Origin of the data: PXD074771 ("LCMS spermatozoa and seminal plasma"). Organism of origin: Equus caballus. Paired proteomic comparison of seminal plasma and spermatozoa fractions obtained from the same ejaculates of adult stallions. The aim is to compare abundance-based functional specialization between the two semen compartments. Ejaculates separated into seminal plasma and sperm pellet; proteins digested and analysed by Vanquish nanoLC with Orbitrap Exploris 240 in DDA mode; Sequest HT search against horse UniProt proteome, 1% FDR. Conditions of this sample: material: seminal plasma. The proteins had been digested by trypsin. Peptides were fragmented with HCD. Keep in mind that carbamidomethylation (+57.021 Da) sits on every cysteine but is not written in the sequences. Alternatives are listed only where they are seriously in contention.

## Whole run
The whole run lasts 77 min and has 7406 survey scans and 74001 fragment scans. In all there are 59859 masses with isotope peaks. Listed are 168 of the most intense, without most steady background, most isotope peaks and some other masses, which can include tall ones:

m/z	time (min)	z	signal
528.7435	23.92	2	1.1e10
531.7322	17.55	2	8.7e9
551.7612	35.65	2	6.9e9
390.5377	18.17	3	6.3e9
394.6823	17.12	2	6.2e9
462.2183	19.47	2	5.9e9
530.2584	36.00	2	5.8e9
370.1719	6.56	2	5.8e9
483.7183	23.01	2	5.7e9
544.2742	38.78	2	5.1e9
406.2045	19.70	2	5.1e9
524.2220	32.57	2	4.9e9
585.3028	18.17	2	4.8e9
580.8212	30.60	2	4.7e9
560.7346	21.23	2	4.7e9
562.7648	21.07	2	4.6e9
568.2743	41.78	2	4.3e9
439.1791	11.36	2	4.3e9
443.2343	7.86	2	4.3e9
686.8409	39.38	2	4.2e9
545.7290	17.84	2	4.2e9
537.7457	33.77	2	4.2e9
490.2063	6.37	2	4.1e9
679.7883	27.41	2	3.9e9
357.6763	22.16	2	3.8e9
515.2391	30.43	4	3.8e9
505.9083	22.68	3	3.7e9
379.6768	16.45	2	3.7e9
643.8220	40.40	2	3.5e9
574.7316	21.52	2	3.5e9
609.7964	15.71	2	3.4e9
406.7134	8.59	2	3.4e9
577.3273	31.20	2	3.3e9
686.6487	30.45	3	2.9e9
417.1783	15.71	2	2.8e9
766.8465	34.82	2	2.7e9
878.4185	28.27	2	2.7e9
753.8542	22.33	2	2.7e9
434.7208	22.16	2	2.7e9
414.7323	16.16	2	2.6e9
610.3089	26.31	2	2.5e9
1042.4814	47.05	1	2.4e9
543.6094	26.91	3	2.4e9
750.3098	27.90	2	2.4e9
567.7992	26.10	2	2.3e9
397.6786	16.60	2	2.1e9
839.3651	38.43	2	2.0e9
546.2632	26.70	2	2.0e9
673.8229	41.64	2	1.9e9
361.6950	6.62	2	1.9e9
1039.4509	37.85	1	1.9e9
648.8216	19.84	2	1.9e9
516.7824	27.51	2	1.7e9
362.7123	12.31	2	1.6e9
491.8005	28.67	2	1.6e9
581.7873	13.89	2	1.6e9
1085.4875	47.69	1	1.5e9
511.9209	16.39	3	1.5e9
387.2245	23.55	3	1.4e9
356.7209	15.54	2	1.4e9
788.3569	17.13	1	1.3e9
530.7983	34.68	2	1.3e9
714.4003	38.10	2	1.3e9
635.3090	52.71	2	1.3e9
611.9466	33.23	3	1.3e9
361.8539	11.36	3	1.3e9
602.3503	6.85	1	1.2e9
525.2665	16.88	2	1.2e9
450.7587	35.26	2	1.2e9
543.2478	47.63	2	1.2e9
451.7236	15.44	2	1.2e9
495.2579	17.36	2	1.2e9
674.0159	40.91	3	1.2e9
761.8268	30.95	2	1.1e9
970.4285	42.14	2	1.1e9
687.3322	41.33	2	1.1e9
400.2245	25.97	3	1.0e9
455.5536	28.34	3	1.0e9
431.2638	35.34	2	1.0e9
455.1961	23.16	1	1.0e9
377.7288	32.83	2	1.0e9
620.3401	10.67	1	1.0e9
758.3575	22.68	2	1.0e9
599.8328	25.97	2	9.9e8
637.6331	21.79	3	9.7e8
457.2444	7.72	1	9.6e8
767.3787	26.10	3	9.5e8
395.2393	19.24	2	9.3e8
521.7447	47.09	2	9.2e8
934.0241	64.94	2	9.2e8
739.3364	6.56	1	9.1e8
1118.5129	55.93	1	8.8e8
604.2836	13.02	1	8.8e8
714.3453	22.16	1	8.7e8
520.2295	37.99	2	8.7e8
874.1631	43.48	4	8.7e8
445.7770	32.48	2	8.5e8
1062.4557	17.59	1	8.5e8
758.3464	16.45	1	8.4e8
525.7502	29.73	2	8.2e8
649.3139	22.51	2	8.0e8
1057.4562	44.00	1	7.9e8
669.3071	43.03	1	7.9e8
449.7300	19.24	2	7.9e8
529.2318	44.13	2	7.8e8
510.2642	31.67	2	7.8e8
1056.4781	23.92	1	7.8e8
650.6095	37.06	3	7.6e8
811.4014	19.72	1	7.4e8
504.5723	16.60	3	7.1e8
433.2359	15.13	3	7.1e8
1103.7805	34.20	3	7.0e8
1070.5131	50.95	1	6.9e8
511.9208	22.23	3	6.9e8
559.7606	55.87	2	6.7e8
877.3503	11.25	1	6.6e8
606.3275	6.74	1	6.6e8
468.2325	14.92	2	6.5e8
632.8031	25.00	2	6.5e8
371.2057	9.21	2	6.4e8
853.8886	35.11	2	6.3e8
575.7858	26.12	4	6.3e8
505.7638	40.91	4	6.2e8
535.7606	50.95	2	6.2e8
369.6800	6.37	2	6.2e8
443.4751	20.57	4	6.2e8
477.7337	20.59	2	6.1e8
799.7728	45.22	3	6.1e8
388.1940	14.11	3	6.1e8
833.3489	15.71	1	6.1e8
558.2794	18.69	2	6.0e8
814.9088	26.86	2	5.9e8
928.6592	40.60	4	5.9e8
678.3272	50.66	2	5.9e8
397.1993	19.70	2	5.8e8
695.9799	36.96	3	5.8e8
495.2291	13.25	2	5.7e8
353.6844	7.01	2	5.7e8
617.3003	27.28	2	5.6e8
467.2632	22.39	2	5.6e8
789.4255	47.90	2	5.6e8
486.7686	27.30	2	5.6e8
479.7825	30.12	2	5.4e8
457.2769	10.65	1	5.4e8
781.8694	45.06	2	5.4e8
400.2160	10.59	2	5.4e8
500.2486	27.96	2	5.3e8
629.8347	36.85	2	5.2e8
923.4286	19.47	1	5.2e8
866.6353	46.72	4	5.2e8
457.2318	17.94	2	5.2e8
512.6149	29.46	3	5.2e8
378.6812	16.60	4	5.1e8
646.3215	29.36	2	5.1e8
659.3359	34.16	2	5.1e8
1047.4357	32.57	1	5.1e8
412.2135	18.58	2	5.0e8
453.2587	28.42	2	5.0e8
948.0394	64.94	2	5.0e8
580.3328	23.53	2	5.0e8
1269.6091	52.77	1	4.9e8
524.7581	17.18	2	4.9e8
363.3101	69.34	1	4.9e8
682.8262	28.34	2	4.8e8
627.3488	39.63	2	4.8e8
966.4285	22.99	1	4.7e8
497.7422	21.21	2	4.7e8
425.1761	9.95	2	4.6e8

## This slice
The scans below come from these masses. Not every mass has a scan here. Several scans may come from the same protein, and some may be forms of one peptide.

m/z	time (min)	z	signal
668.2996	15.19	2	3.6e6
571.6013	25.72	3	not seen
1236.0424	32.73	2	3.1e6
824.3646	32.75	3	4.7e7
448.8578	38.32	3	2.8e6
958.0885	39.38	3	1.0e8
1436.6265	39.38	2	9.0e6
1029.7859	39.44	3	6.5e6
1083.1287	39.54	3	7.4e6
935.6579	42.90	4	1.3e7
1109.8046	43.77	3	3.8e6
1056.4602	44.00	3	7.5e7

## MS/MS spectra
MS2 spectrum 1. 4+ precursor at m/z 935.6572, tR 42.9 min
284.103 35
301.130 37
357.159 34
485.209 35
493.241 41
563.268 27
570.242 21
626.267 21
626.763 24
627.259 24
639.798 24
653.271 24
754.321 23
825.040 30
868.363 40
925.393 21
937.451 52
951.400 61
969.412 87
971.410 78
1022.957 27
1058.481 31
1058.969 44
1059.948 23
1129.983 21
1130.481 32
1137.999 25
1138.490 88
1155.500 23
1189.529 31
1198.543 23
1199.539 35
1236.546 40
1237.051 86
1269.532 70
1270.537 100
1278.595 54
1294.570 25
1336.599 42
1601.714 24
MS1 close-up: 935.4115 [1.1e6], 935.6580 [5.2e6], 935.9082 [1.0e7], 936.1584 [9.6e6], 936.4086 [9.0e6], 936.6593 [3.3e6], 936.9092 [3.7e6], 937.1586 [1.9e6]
Hits: {"[Formyl]-DVLHCTNTWNPVCATDDITYHNICTFCQQK": "uncertain, 40%", "something else": "uncertain, 60%"}
Annotation: 1270.537 b10 M+1, 969.412 b8, 971.410 y7, 1269.532 b10, 951.400 b8-H2O, 493.241 b4, 868.363 b7, 301.130 int(WN), 1199.539 y29 3+, 485.209 b8 2+, 357.159 int(PVC), 563.268 y4, 1137.999 y18 2+, 627.259 b10-NH3 2+ M+1, 653.271 b5, 626.763 b10-NH3 2+, 1198.543 y9, 1155.500 b9, 754.321 b6, 626.267 b10-H2O 2+

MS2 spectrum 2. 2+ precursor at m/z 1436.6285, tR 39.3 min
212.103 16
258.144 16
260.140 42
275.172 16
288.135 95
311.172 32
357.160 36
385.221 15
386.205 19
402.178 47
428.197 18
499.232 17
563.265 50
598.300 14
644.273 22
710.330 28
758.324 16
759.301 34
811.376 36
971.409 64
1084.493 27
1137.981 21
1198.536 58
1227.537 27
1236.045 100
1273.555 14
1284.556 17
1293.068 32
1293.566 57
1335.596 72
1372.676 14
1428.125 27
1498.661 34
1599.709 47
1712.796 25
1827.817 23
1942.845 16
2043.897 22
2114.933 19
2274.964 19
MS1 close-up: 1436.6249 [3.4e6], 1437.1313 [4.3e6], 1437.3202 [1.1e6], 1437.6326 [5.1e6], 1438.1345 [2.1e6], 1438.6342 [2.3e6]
Hits: {"TWNPVCATDDITYHNICTFCQQK": "secure, 99%"}
Annotation: 1236.045 y20 2+, 288.135 b2, 1335.596 y10, 971.409 y7, 1198.536 y9, 1293.566 y21 2+ M+1, 563.265 y4, 402.178 b3, 1599.709 y12, 260.140 a2, 357.160 int(PVC), 811.376 y6, 1498.661 y11, 1293.068 y21 2+, 311.172 int(NPV), 710.330 y5, 1227.537 y20-NH3 2+, 1084.493 y8, 1428.125 precursor-NH3 2+, 1712.796 y13, 1827.817 y14, 644.273 int(PVCATD), 2043.897 y16, 1137.981 y18 2+, 2274.964 y18, 2114.933 y17, 386.205 y3-NH3, 428.197 int(PVCA), 499.232 b4, 1284.556 y21-NH3 2+, 275.172 y2, 212.103 int(NP), 258.144 y2-NH3, 1942.845 y15, 758.324 b6, 385.221 y3-H2O, 1273.555 b11, 598.300 b5

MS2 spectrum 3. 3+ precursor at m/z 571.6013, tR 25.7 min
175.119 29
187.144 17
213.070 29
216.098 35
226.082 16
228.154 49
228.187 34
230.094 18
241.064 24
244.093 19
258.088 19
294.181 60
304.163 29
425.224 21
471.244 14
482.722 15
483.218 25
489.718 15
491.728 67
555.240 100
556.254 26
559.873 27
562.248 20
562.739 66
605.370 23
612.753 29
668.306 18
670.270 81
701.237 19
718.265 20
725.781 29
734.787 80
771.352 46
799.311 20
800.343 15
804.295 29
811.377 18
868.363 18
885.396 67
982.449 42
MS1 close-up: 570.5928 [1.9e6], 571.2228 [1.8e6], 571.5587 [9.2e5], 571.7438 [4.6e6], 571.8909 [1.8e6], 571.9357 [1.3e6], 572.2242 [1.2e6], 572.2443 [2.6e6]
Hits: {"ITYHNICTFCQQK": "uncertain, 45%", "something else": "uncertain, 55%"}
Annotation: 885.396 b7-NH3, 668.306 y10 2+, 811.377 y6, 187.144 a2, 800.343 y12 2+

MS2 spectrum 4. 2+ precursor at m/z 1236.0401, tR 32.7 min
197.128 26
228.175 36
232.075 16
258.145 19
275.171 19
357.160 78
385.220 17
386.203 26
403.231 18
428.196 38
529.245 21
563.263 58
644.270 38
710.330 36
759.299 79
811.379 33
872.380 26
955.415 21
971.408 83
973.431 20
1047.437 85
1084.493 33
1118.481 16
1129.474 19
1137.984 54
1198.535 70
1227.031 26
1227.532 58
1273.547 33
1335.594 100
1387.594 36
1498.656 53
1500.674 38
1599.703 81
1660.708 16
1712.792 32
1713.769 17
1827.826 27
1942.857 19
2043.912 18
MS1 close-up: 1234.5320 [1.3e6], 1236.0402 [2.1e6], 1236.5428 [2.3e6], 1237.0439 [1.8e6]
Against scan 2, the neutral mass is about 401.18 Da lighter. Shared peaks include scan 2's y9, y10, y11, y12, y13, y14, y15 and y18 2+. Shifted by that mass: scan 2's b5 to 197.128 (b2 here), b11 to 872.380 (b8 here).
Hits: {"PVCATDDITYHNICTFCQQK": "secure, 99%"}
Annotation: 1335.594 y10, 971.408 y7, 1599.703 y12, 759.299 b7, 357.160 b3, 1198.535 y9, 1227.532 precursor-NH3 2+, 563.263 y4, 1137.984 y18 2+, 1498.656 y11, 428.196 b4, 644.270 b6, 1500.674 b13, 710.330 y5, 1387.594 b12, 811.379 y6, 1273.547 b11, 1084.493 y8, 1712.792 y13, 1827.826 y14, 197.128 b2, 1227.031 precursor-H2O 2+, 872.380 b8, 386.203 y3-NH3, 955.415 b9-H2O, 529.245 b5, 973.431 b9, 1129.474 y18-NH3 2+, 1942.857 y15, 258.145 y2-NH3, 275.171 y2, 403.231 y3, 385.220 y3-H2O, 1660.708 b14, 1118.481 b10-H2O, 232.075 int(CA)

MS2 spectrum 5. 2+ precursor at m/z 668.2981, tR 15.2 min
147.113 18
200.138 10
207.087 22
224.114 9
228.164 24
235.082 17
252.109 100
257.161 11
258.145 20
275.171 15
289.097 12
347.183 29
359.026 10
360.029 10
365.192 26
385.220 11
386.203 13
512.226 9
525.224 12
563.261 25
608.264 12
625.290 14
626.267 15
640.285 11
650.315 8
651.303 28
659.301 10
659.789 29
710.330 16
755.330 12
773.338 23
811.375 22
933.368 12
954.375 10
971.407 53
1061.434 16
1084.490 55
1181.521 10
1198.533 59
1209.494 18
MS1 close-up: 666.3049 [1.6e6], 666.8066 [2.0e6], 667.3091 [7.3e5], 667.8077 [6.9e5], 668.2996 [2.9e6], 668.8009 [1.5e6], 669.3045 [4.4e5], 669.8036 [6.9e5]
Relative to scan 4, the neutral mass is about 1135.48 Da lighter. The peaks in common include scan 4's y2, y4, y5, y6, y7, y8 and y9. Moved by the same mass: that scan's b12 to 252.109 (b2 here), b13 to 365.192 (b3 here), b14 to 525.224 (b4 here).
Hits: {"HNICTFCQQK": "secure, 99%"}
Annotation: 252.109 b2, 1198.533 y9, 1084.490 y8, 971.407 y7, 347.183 b3-H2O, 659.789 precursor-NH3 2+, 365.192 b3, 563.261 y4, 773.338 b6, 811.375 y6, 258.145 y2-NH3, 147.113 y1, 235.082 b2-NH3, 1061.434 b8, 710.330 y5, 626.267 b5, 275.171 y2, 386.203 y3-NH3, 933.368 b7, 289.097 int(CQ), 755.330 b6-H2O, 525.224 b4, 608.264 b5-H2O, 257.161 y2-H2O, 385.220 y3-H2O, 659.301 precursor-H2O 2+, 954.375 y7-NH3, 224.114 a2

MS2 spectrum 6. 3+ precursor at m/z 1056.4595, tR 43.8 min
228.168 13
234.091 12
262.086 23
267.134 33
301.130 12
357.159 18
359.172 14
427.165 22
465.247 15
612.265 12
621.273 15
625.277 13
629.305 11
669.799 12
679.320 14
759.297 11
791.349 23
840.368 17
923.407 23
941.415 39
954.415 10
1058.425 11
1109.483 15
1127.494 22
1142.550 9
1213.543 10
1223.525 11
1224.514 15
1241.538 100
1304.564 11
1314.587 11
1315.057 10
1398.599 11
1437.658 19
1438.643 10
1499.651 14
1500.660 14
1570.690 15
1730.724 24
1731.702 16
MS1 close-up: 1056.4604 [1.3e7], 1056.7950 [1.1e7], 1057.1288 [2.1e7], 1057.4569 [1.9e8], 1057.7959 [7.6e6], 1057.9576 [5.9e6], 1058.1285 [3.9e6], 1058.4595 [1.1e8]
Hits: {"DVLHCTNTWNPVCATDDITYHNICTF": "secure, 99%"}
Annotation: 1241.538 b10, 941.415 b8, 267.134 y2, 1730.724 y14, 262.086 int(CT), 791.349 y6, 923.407 b8-H2O, 1127.494 b9, 427.165 y3, 1437.658 b12, 357.159 int(PVC), 840.368 b7, 621.273 b10 2+, 1109.483 b9-H2O, 465.247 b4, 1224.514 b10-NH3, 1570.690 y13, 1500.660 y12 M+1, 1499.651 y12, 625.277 b5, 612.265 b10-H2O 2+, 301.130 int(WN), 234.091 int(CT-CO), 669.799 b11 2+, 1398.599 y11, 1223.525 b10-H2O, 1213.543 a10, 954.415 y7

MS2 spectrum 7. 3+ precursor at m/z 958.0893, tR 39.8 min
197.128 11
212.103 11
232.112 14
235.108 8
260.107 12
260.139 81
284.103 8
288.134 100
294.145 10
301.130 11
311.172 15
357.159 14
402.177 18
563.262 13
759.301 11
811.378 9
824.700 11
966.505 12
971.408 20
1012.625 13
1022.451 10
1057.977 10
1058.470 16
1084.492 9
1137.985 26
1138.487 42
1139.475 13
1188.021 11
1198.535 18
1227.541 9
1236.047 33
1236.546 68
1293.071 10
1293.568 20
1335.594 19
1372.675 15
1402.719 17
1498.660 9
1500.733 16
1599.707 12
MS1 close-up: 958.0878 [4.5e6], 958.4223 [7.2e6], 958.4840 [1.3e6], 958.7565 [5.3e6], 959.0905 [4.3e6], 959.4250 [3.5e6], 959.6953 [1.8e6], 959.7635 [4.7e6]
The same neutral mass as scan 2, at another charge and at about the same time. Shared peaks include scan 2's y8, y9, y10, y11, y12, y18 2+, y20 2+ and y21 2+.
Hits: {"TWNPVCATDDITYHNICTFCQQK": "secure, 99%"}
Annotation: 288.134 b2, 260.139 a2, 1236.546 y20 2+ M+1, 1138.487 y18 2+ M+1, 1236.047 y20 2+, 1137.985 y18 2+, 1293.568 y21 2+ M+1, 971.408 y7, 1335.594 y10, 1198.535 y9, 402.177 b3, 1058.470 y17 2+ M+1, 311.172 int(NPV), 357.159 int(PVC), 232.112 int(VC-CO), 563.262 y4, 260.107 int(VC), 1599.707 y12, 197.128 int(PV), 212.103 int(NP), 301.130 int(WN), 1293.071 y21 2+, 1057.977 y17 2+, 1022.451 y16 2+, 1084.492 y8, 1498.660 y11, 811.378 y6, 1227.541 y20-NH3 2+

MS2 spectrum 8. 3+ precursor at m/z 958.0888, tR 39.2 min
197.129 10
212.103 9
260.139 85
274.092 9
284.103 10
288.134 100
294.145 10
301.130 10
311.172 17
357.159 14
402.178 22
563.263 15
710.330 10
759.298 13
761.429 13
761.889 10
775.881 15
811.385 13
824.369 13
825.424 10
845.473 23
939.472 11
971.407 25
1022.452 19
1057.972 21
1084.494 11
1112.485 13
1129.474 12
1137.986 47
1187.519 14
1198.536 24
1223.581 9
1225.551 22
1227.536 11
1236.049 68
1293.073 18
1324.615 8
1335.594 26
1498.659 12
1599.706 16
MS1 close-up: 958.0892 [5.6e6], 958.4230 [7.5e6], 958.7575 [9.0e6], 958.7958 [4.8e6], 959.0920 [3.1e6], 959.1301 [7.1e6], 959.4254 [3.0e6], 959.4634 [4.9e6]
The same precursor as scan 7. The peaks in common include that scan's y10, y11, y12, y16 2+, y17 2+, y18 2+, y20 2+ and y21 2+.
Hits: {"TWNPVCATDDITYHNICTFCQQK": "secure, 99%"}
Annotation: 288.134 b2, 260.139 a2, 1236.049 y20 2+, 1137.986 y18 2+, 1335.594 y10, 971.407 y7, 1198.536 y9, 402.178 b3, 1057.972 y17 2+, 1022.452 y16 2+, 1293.073 y21 2+, 311.172 int(NPV), 1599.706 y12, 563.263 y4, 357.159 int(PVC), 1187.519 y19 2+, 811.385 y6, 824.369 y20 3+, 1129.474 y18-NH3 2+, 1498.659 y11, 1084.494 y8, 1227.536 y20-NH3 2+, 301.130 int(WN), 197.129 int(PV), 710.330 y5, 212.103 int(NP)

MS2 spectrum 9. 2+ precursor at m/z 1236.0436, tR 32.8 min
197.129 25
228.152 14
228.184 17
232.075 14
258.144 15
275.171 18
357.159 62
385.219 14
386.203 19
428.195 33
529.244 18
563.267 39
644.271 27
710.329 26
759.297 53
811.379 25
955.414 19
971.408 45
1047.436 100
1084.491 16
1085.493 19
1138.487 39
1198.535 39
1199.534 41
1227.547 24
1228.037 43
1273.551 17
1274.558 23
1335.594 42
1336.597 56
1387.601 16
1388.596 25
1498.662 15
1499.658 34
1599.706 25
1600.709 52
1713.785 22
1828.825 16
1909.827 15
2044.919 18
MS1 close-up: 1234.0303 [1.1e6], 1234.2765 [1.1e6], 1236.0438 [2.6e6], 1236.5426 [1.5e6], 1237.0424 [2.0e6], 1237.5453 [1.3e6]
Same precursor as scan 4 and at about the same time. Shared peaks include that scan's y5, y6, y7, y8, y9, y10, y11 and y12.
Hits: {"PVCATDDITYHNICTFCQQK": "secure, 99%"}
Annotation: 357.159 b3, 1336.597 y10 M+1, 759.297 b7, 971.408 y7, 1335.594 y10, 1199.534 y9 M+1, 1198.535 y9, 563.267 y4, 428.195 b4, 644.271 b6, 710.329 y5, 811.379 y6, 197.129 b2, 1599.706 y12, 1388.596 b12 M+1, 1274.558 b11 M+1, 1085.493 y8 M+1, 955.414 b9-H2O, 386.203 y3-NH3, 529.244 b5, 275.171 y2, 1273.551 b11, 1084.491 y8, 1387.601 b12, 258.144 y2-NH3, 1498.662 y11, 385.219 y3-H2O, 232.075 int(CA)

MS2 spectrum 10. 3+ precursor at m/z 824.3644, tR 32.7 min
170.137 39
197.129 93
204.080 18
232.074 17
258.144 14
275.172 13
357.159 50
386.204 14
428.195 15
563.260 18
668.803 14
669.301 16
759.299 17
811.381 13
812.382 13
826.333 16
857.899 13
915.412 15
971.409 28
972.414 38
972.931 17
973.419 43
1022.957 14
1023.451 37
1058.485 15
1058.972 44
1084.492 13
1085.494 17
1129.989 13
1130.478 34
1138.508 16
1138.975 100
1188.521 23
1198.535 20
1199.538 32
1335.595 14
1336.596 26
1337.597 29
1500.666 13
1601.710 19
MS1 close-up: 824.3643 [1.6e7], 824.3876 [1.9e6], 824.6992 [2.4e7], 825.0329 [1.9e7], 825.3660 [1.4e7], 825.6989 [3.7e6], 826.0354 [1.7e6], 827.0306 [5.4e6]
The same neutral mass as scan 9, in a different charge state and at about the same time. The peaks in common include scan 9's b7, y2, y4, y6, y7, y8, y9 and y10.
Hits: {"PVCATDDITYHNICTFCQQK": "secure, 99%"}
Annotation: 197.129 b2, 357.159 b3, 971.409 y7, 1198.535 y9, 563.260 y4, 1085.494 y8 M+1, 759.299 b7, 428.195 b4, 1335.595 y10, 258.144 y2-NH3, 386.204 y3-NH3, 275.172 y2, 812.382 y6 M+1, 811.381 y6, 1084.492 y8

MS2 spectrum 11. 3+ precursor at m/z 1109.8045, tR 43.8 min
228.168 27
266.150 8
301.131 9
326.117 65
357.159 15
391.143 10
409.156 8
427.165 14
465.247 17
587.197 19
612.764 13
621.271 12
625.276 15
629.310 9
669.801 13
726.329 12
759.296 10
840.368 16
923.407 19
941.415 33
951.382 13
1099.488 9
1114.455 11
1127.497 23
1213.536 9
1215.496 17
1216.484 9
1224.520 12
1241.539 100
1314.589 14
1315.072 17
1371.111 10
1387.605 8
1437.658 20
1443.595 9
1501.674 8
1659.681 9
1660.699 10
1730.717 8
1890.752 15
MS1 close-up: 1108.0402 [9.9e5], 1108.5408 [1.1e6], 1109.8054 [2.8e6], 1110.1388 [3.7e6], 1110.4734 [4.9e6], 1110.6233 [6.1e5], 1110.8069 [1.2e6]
Compared with scan 6, this peptide measures about 160.03 Da heavier. Shared peaks include that scan's b5, b7, b8, b9, b10, b10 2+, b11 2+ and b12. Shifted by that mass: that scan's y2 to 427.165 (y3 here), y3 to 587.197 (y4 here), y6 to 951.382 (y7 here), y7 to 1114.455 (y8 here), y12 to 1659.681 (y13 here).
Hits: {"DVLHCTNTWNPVCATDDITYHNICTFC": "secure, 99%"}
Annotation: 1241.539 b10, 326.117 y2, 941.415 b8, 1127.497 b9, 1437.658 b12, 587.197 y4, 923.407 b8-H2O, 1215.496 y9, 465.247 b4, 840.368 b7, 625.276 b5, 357.159 int(PVC), 1890.752 y15, 427.165 y3, 612.764 b10-NH3 2+, 669.801 b11 2+, 951.382 y7, 726.329 b6, 1224.520 b10-NH3, 621.271 b10 2+, 1114.455 y8, 1371.111 b23 2+, 1213.536 a10, 301.131 int(WN), 1659.681 y13, 1443.595 y11, 409.156 y3-H2O, 1730.717 y14

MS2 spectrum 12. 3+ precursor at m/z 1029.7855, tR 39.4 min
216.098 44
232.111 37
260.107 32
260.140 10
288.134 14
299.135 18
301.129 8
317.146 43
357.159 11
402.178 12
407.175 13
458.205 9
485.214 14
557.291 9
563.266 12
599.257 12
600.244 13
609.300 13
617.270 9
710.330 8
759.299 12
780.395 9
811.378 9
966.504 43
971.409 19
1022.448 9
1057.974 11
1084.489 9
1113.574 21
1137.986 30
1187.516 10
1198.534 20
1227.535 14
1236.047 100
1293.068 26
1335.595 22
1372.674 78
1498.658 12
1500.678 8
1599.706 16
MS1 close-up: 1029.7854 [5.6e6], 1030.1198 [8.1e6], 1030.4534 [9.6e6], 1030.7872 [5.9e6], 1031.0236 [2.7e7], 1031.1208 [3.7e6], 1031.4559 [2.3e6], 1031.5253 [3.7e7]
Against scan 7, this peptide measures about 215.09 Da heavier. Shared peaks include scan 7's y10, y11, y12, y16 2+, y17 2+, y18 2+, y20 2+ and y21 2+. Moved by the same mass: that scan's b3 to 617.270 (b5 here).
Hits: {"TNTWNPVCATDDITYHNICTFCQQK": "secure, 99%"}
Annotation: 1236.047 y20 2+, 216.098 b2, 317.146 b3, 232.111 int(VC-CO), 260.107 int(VC), 1137.986 y18 2+, 1293.068 y21 2+, 1335.595 y10, 1198.534 y9, 971.409 y7, 299.135 b3-H2O, 1599.706 y12, 485.214 b4-H2O, 1227.535 y20-NH3 2+, 288.134 int(TW), 600.244 b5-NH3, 402.178 int(NTW), 563.266 y4, 599.257 b5-H2O, 1498.658 y11, 357.159 int(PVC), 1057.974 y17 2+, 1187.516 y19 2+, 260.140 int(TW-CO), 1084.489 y8, 811.378 y6, 1022.448 y16 2+, 617.270 b5, 301.129 int(WN), 710.330 y5

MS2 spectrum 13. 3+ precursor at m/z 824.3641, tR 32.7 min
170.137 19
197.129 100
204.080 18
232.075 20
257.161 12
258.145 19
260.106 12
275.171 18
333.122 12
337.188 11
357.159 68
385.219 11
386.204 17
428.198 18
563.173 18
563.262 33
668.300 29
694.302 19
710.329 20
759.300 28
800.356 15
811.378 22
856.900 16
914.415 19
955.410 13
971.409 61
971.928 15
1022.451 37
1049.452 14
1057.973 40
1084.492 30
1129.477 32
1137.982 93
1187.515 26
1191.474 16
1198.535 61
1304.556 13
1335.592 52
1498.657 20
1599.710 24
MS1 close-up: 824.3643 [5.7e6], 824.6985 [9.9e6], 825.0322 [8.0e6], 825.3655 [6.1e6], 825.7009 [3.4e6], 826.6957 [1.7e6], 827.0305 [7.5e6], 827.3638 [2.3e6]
Same precursor as scan 10 and at about the same time. Shared peaks include scan 10's b7, y2, y4, y6, y7, y8, y9 and y10.
Hits: {"PVCATDDITYHNICTFCQQK": "secure, 99%"}
Annotation: 197.129 b2, 1137.982 y18 2+, 357.159 b3, 1198.535 y9, 971.409 y7, 1335.592 y10, 1057.973 y17 2+, 1022.451 y16 2+, 563.262 y4, 1129.477 y18-NH3 2+, 1084.492 y8, 668.300 y10 2+, 759.300 b7, 1187.515 y19 2+, 1599.710 y12, 811.378 y6, 710.329 y5, 232.075 int(CA), 1498.657 y11, 258.145 y2-NH3, 694.302 b12 2+, 914.415 y14 2+, 204.080 int(CA-CO), 275.171 y2, 428.198 b4, 386.204 y3-NH3, 856.900 y13 2+, 971.928 y15 2+, 800.356 y12 2+, 1049.452 y17-NH3 2+, 257.161 y2-H2O, 260.106 int(VC), 333.122 int(CAT), 385.219 y3-H2O

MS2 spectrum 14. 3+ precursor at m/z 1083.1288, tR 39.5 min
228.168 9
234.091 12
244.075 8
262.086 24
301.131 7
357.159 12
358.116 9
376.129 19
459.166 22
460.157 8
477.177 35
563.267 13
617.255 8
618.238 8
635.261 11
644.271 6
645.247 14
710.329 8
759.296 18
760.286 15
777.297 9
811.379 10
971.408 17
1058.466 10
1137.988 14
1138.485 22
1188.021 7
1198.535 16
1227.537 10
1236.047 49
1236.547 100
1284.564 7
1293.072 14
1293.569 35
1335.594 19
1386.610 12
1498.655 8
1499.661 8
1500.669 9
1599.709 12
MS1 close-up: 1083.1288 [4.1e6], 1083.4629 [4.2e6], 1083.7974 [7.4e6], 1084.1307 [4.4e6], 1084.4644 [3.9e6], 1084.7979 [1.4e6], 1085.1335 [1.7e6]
Relative to scan 12, this peptide measures about 160.03 Da heavier. The peaks in common include that scan's y7, y9, y10, y11, y12, y18 2+, y20 2+ and y21 2+. Moved by the same mass: that scan's b2 to 376.129 (b3 here), b3 to 477.177 (b4 here), b5 to 777.297 (b6 here).
Hits: {"CTNTWNPVCATDDITYHNICTFCQQK": "secure, 99%"}
Annotation: 1236.547 y20 2+ M+1, 1236.047 y20 2+, 1293.569 y21 2+ M+1, 477.177 b4, 262.086 b2, 459.166 b4-H2O, 1138.485 y18 2+ M+1, 1335.594 y10, 376.129 b3, 759.296 b6-H2O, 971.408 y7, 1198.535 y9, 645.247 b5-H2O, 1137.988 y18 2+, 1293.072 y21 2+, 563.267 y4, 1599.709 y12, 234.091 a2, 357.159 int(PVC), 1227.537 y20-NH3 2+, 811.379 y6, 358.116 b3-H2O, 1500.669 y11 M+2, 777.297 b6, 1499.661 y11 M+1, 244.075 b2-H2O, 710.329 y5, 1498.655 y11, 1284.564 y21-NH3 2+, 301.131 int(WN), 644.271 int(PVCATD)

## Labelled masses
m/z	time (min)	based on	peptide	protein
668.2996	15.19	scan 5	HNICTFCQQK	Kazal-like domain-containing protein (A0A3Q2I1A3)
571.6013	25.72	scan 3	ITYHNICTFCQQK (only a guess)	Kazal-like domain-containing protein (A0A3Q2I1A3), if the peptide is right
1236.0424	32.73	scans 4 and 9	PVCATDDITYHNICTFCQQK	Kazal-like domain-containing protein (A0A3Q2I1A3)
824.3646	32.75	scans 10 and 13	PVCATDDITYHNICTFCQQK	Kazal-like domain-containing protein (A0A3Q2I1A3)
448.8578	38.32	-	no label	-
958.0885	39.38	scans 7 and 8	TWNPVCATDDITYHNICTFCQQK	Kazal-like domain-containing protein (A0A3Q2I1A3)
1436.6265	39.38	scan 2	TWNPVCATDDITYHNICTFCQQK	Kazal-like domain-containing protein (A0A3Q2I1A3)
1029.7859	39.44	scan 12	TNTWNPVCATDDITYHNICTFCQQK	Kazal-like domain-containing protein (A0A3Q2I1A3)
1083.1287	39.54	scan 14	CTNTWNPVCATDDITYHNICTFCQQK	Kazal-like domain-containing protein (A0A3Q2I1A3)
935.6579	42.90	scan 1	[Formyl]-DVLHCTNTWNPVCATDDITYHNICTFCQQK (only a guess)	Kazal-like domain-containing protein (A0A3Q2I1A3), if the peptide is right
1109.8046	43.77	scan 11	DVLHCTNTWNPVCATDDITYHNICTFC	Kazal-like domain-containing protein (A0A3Q2I1A3)
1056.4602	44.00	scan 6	DVLHCTNTWNPVCATDDITYHNICTF	Kazal-like domain-containing protein (A0A3Q2I1A3)

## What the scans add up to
- Scans 2, 4, 5, 6, 7, 8, 9, 10, 11, 12, 13 and 14: 7 peptides of Kazal-like domain-containing protein (LOC106781590, A0A3Q2I1A3). These scans cover residues 124-153 of its 169 residues. Scans 1 and 3 may belong here too.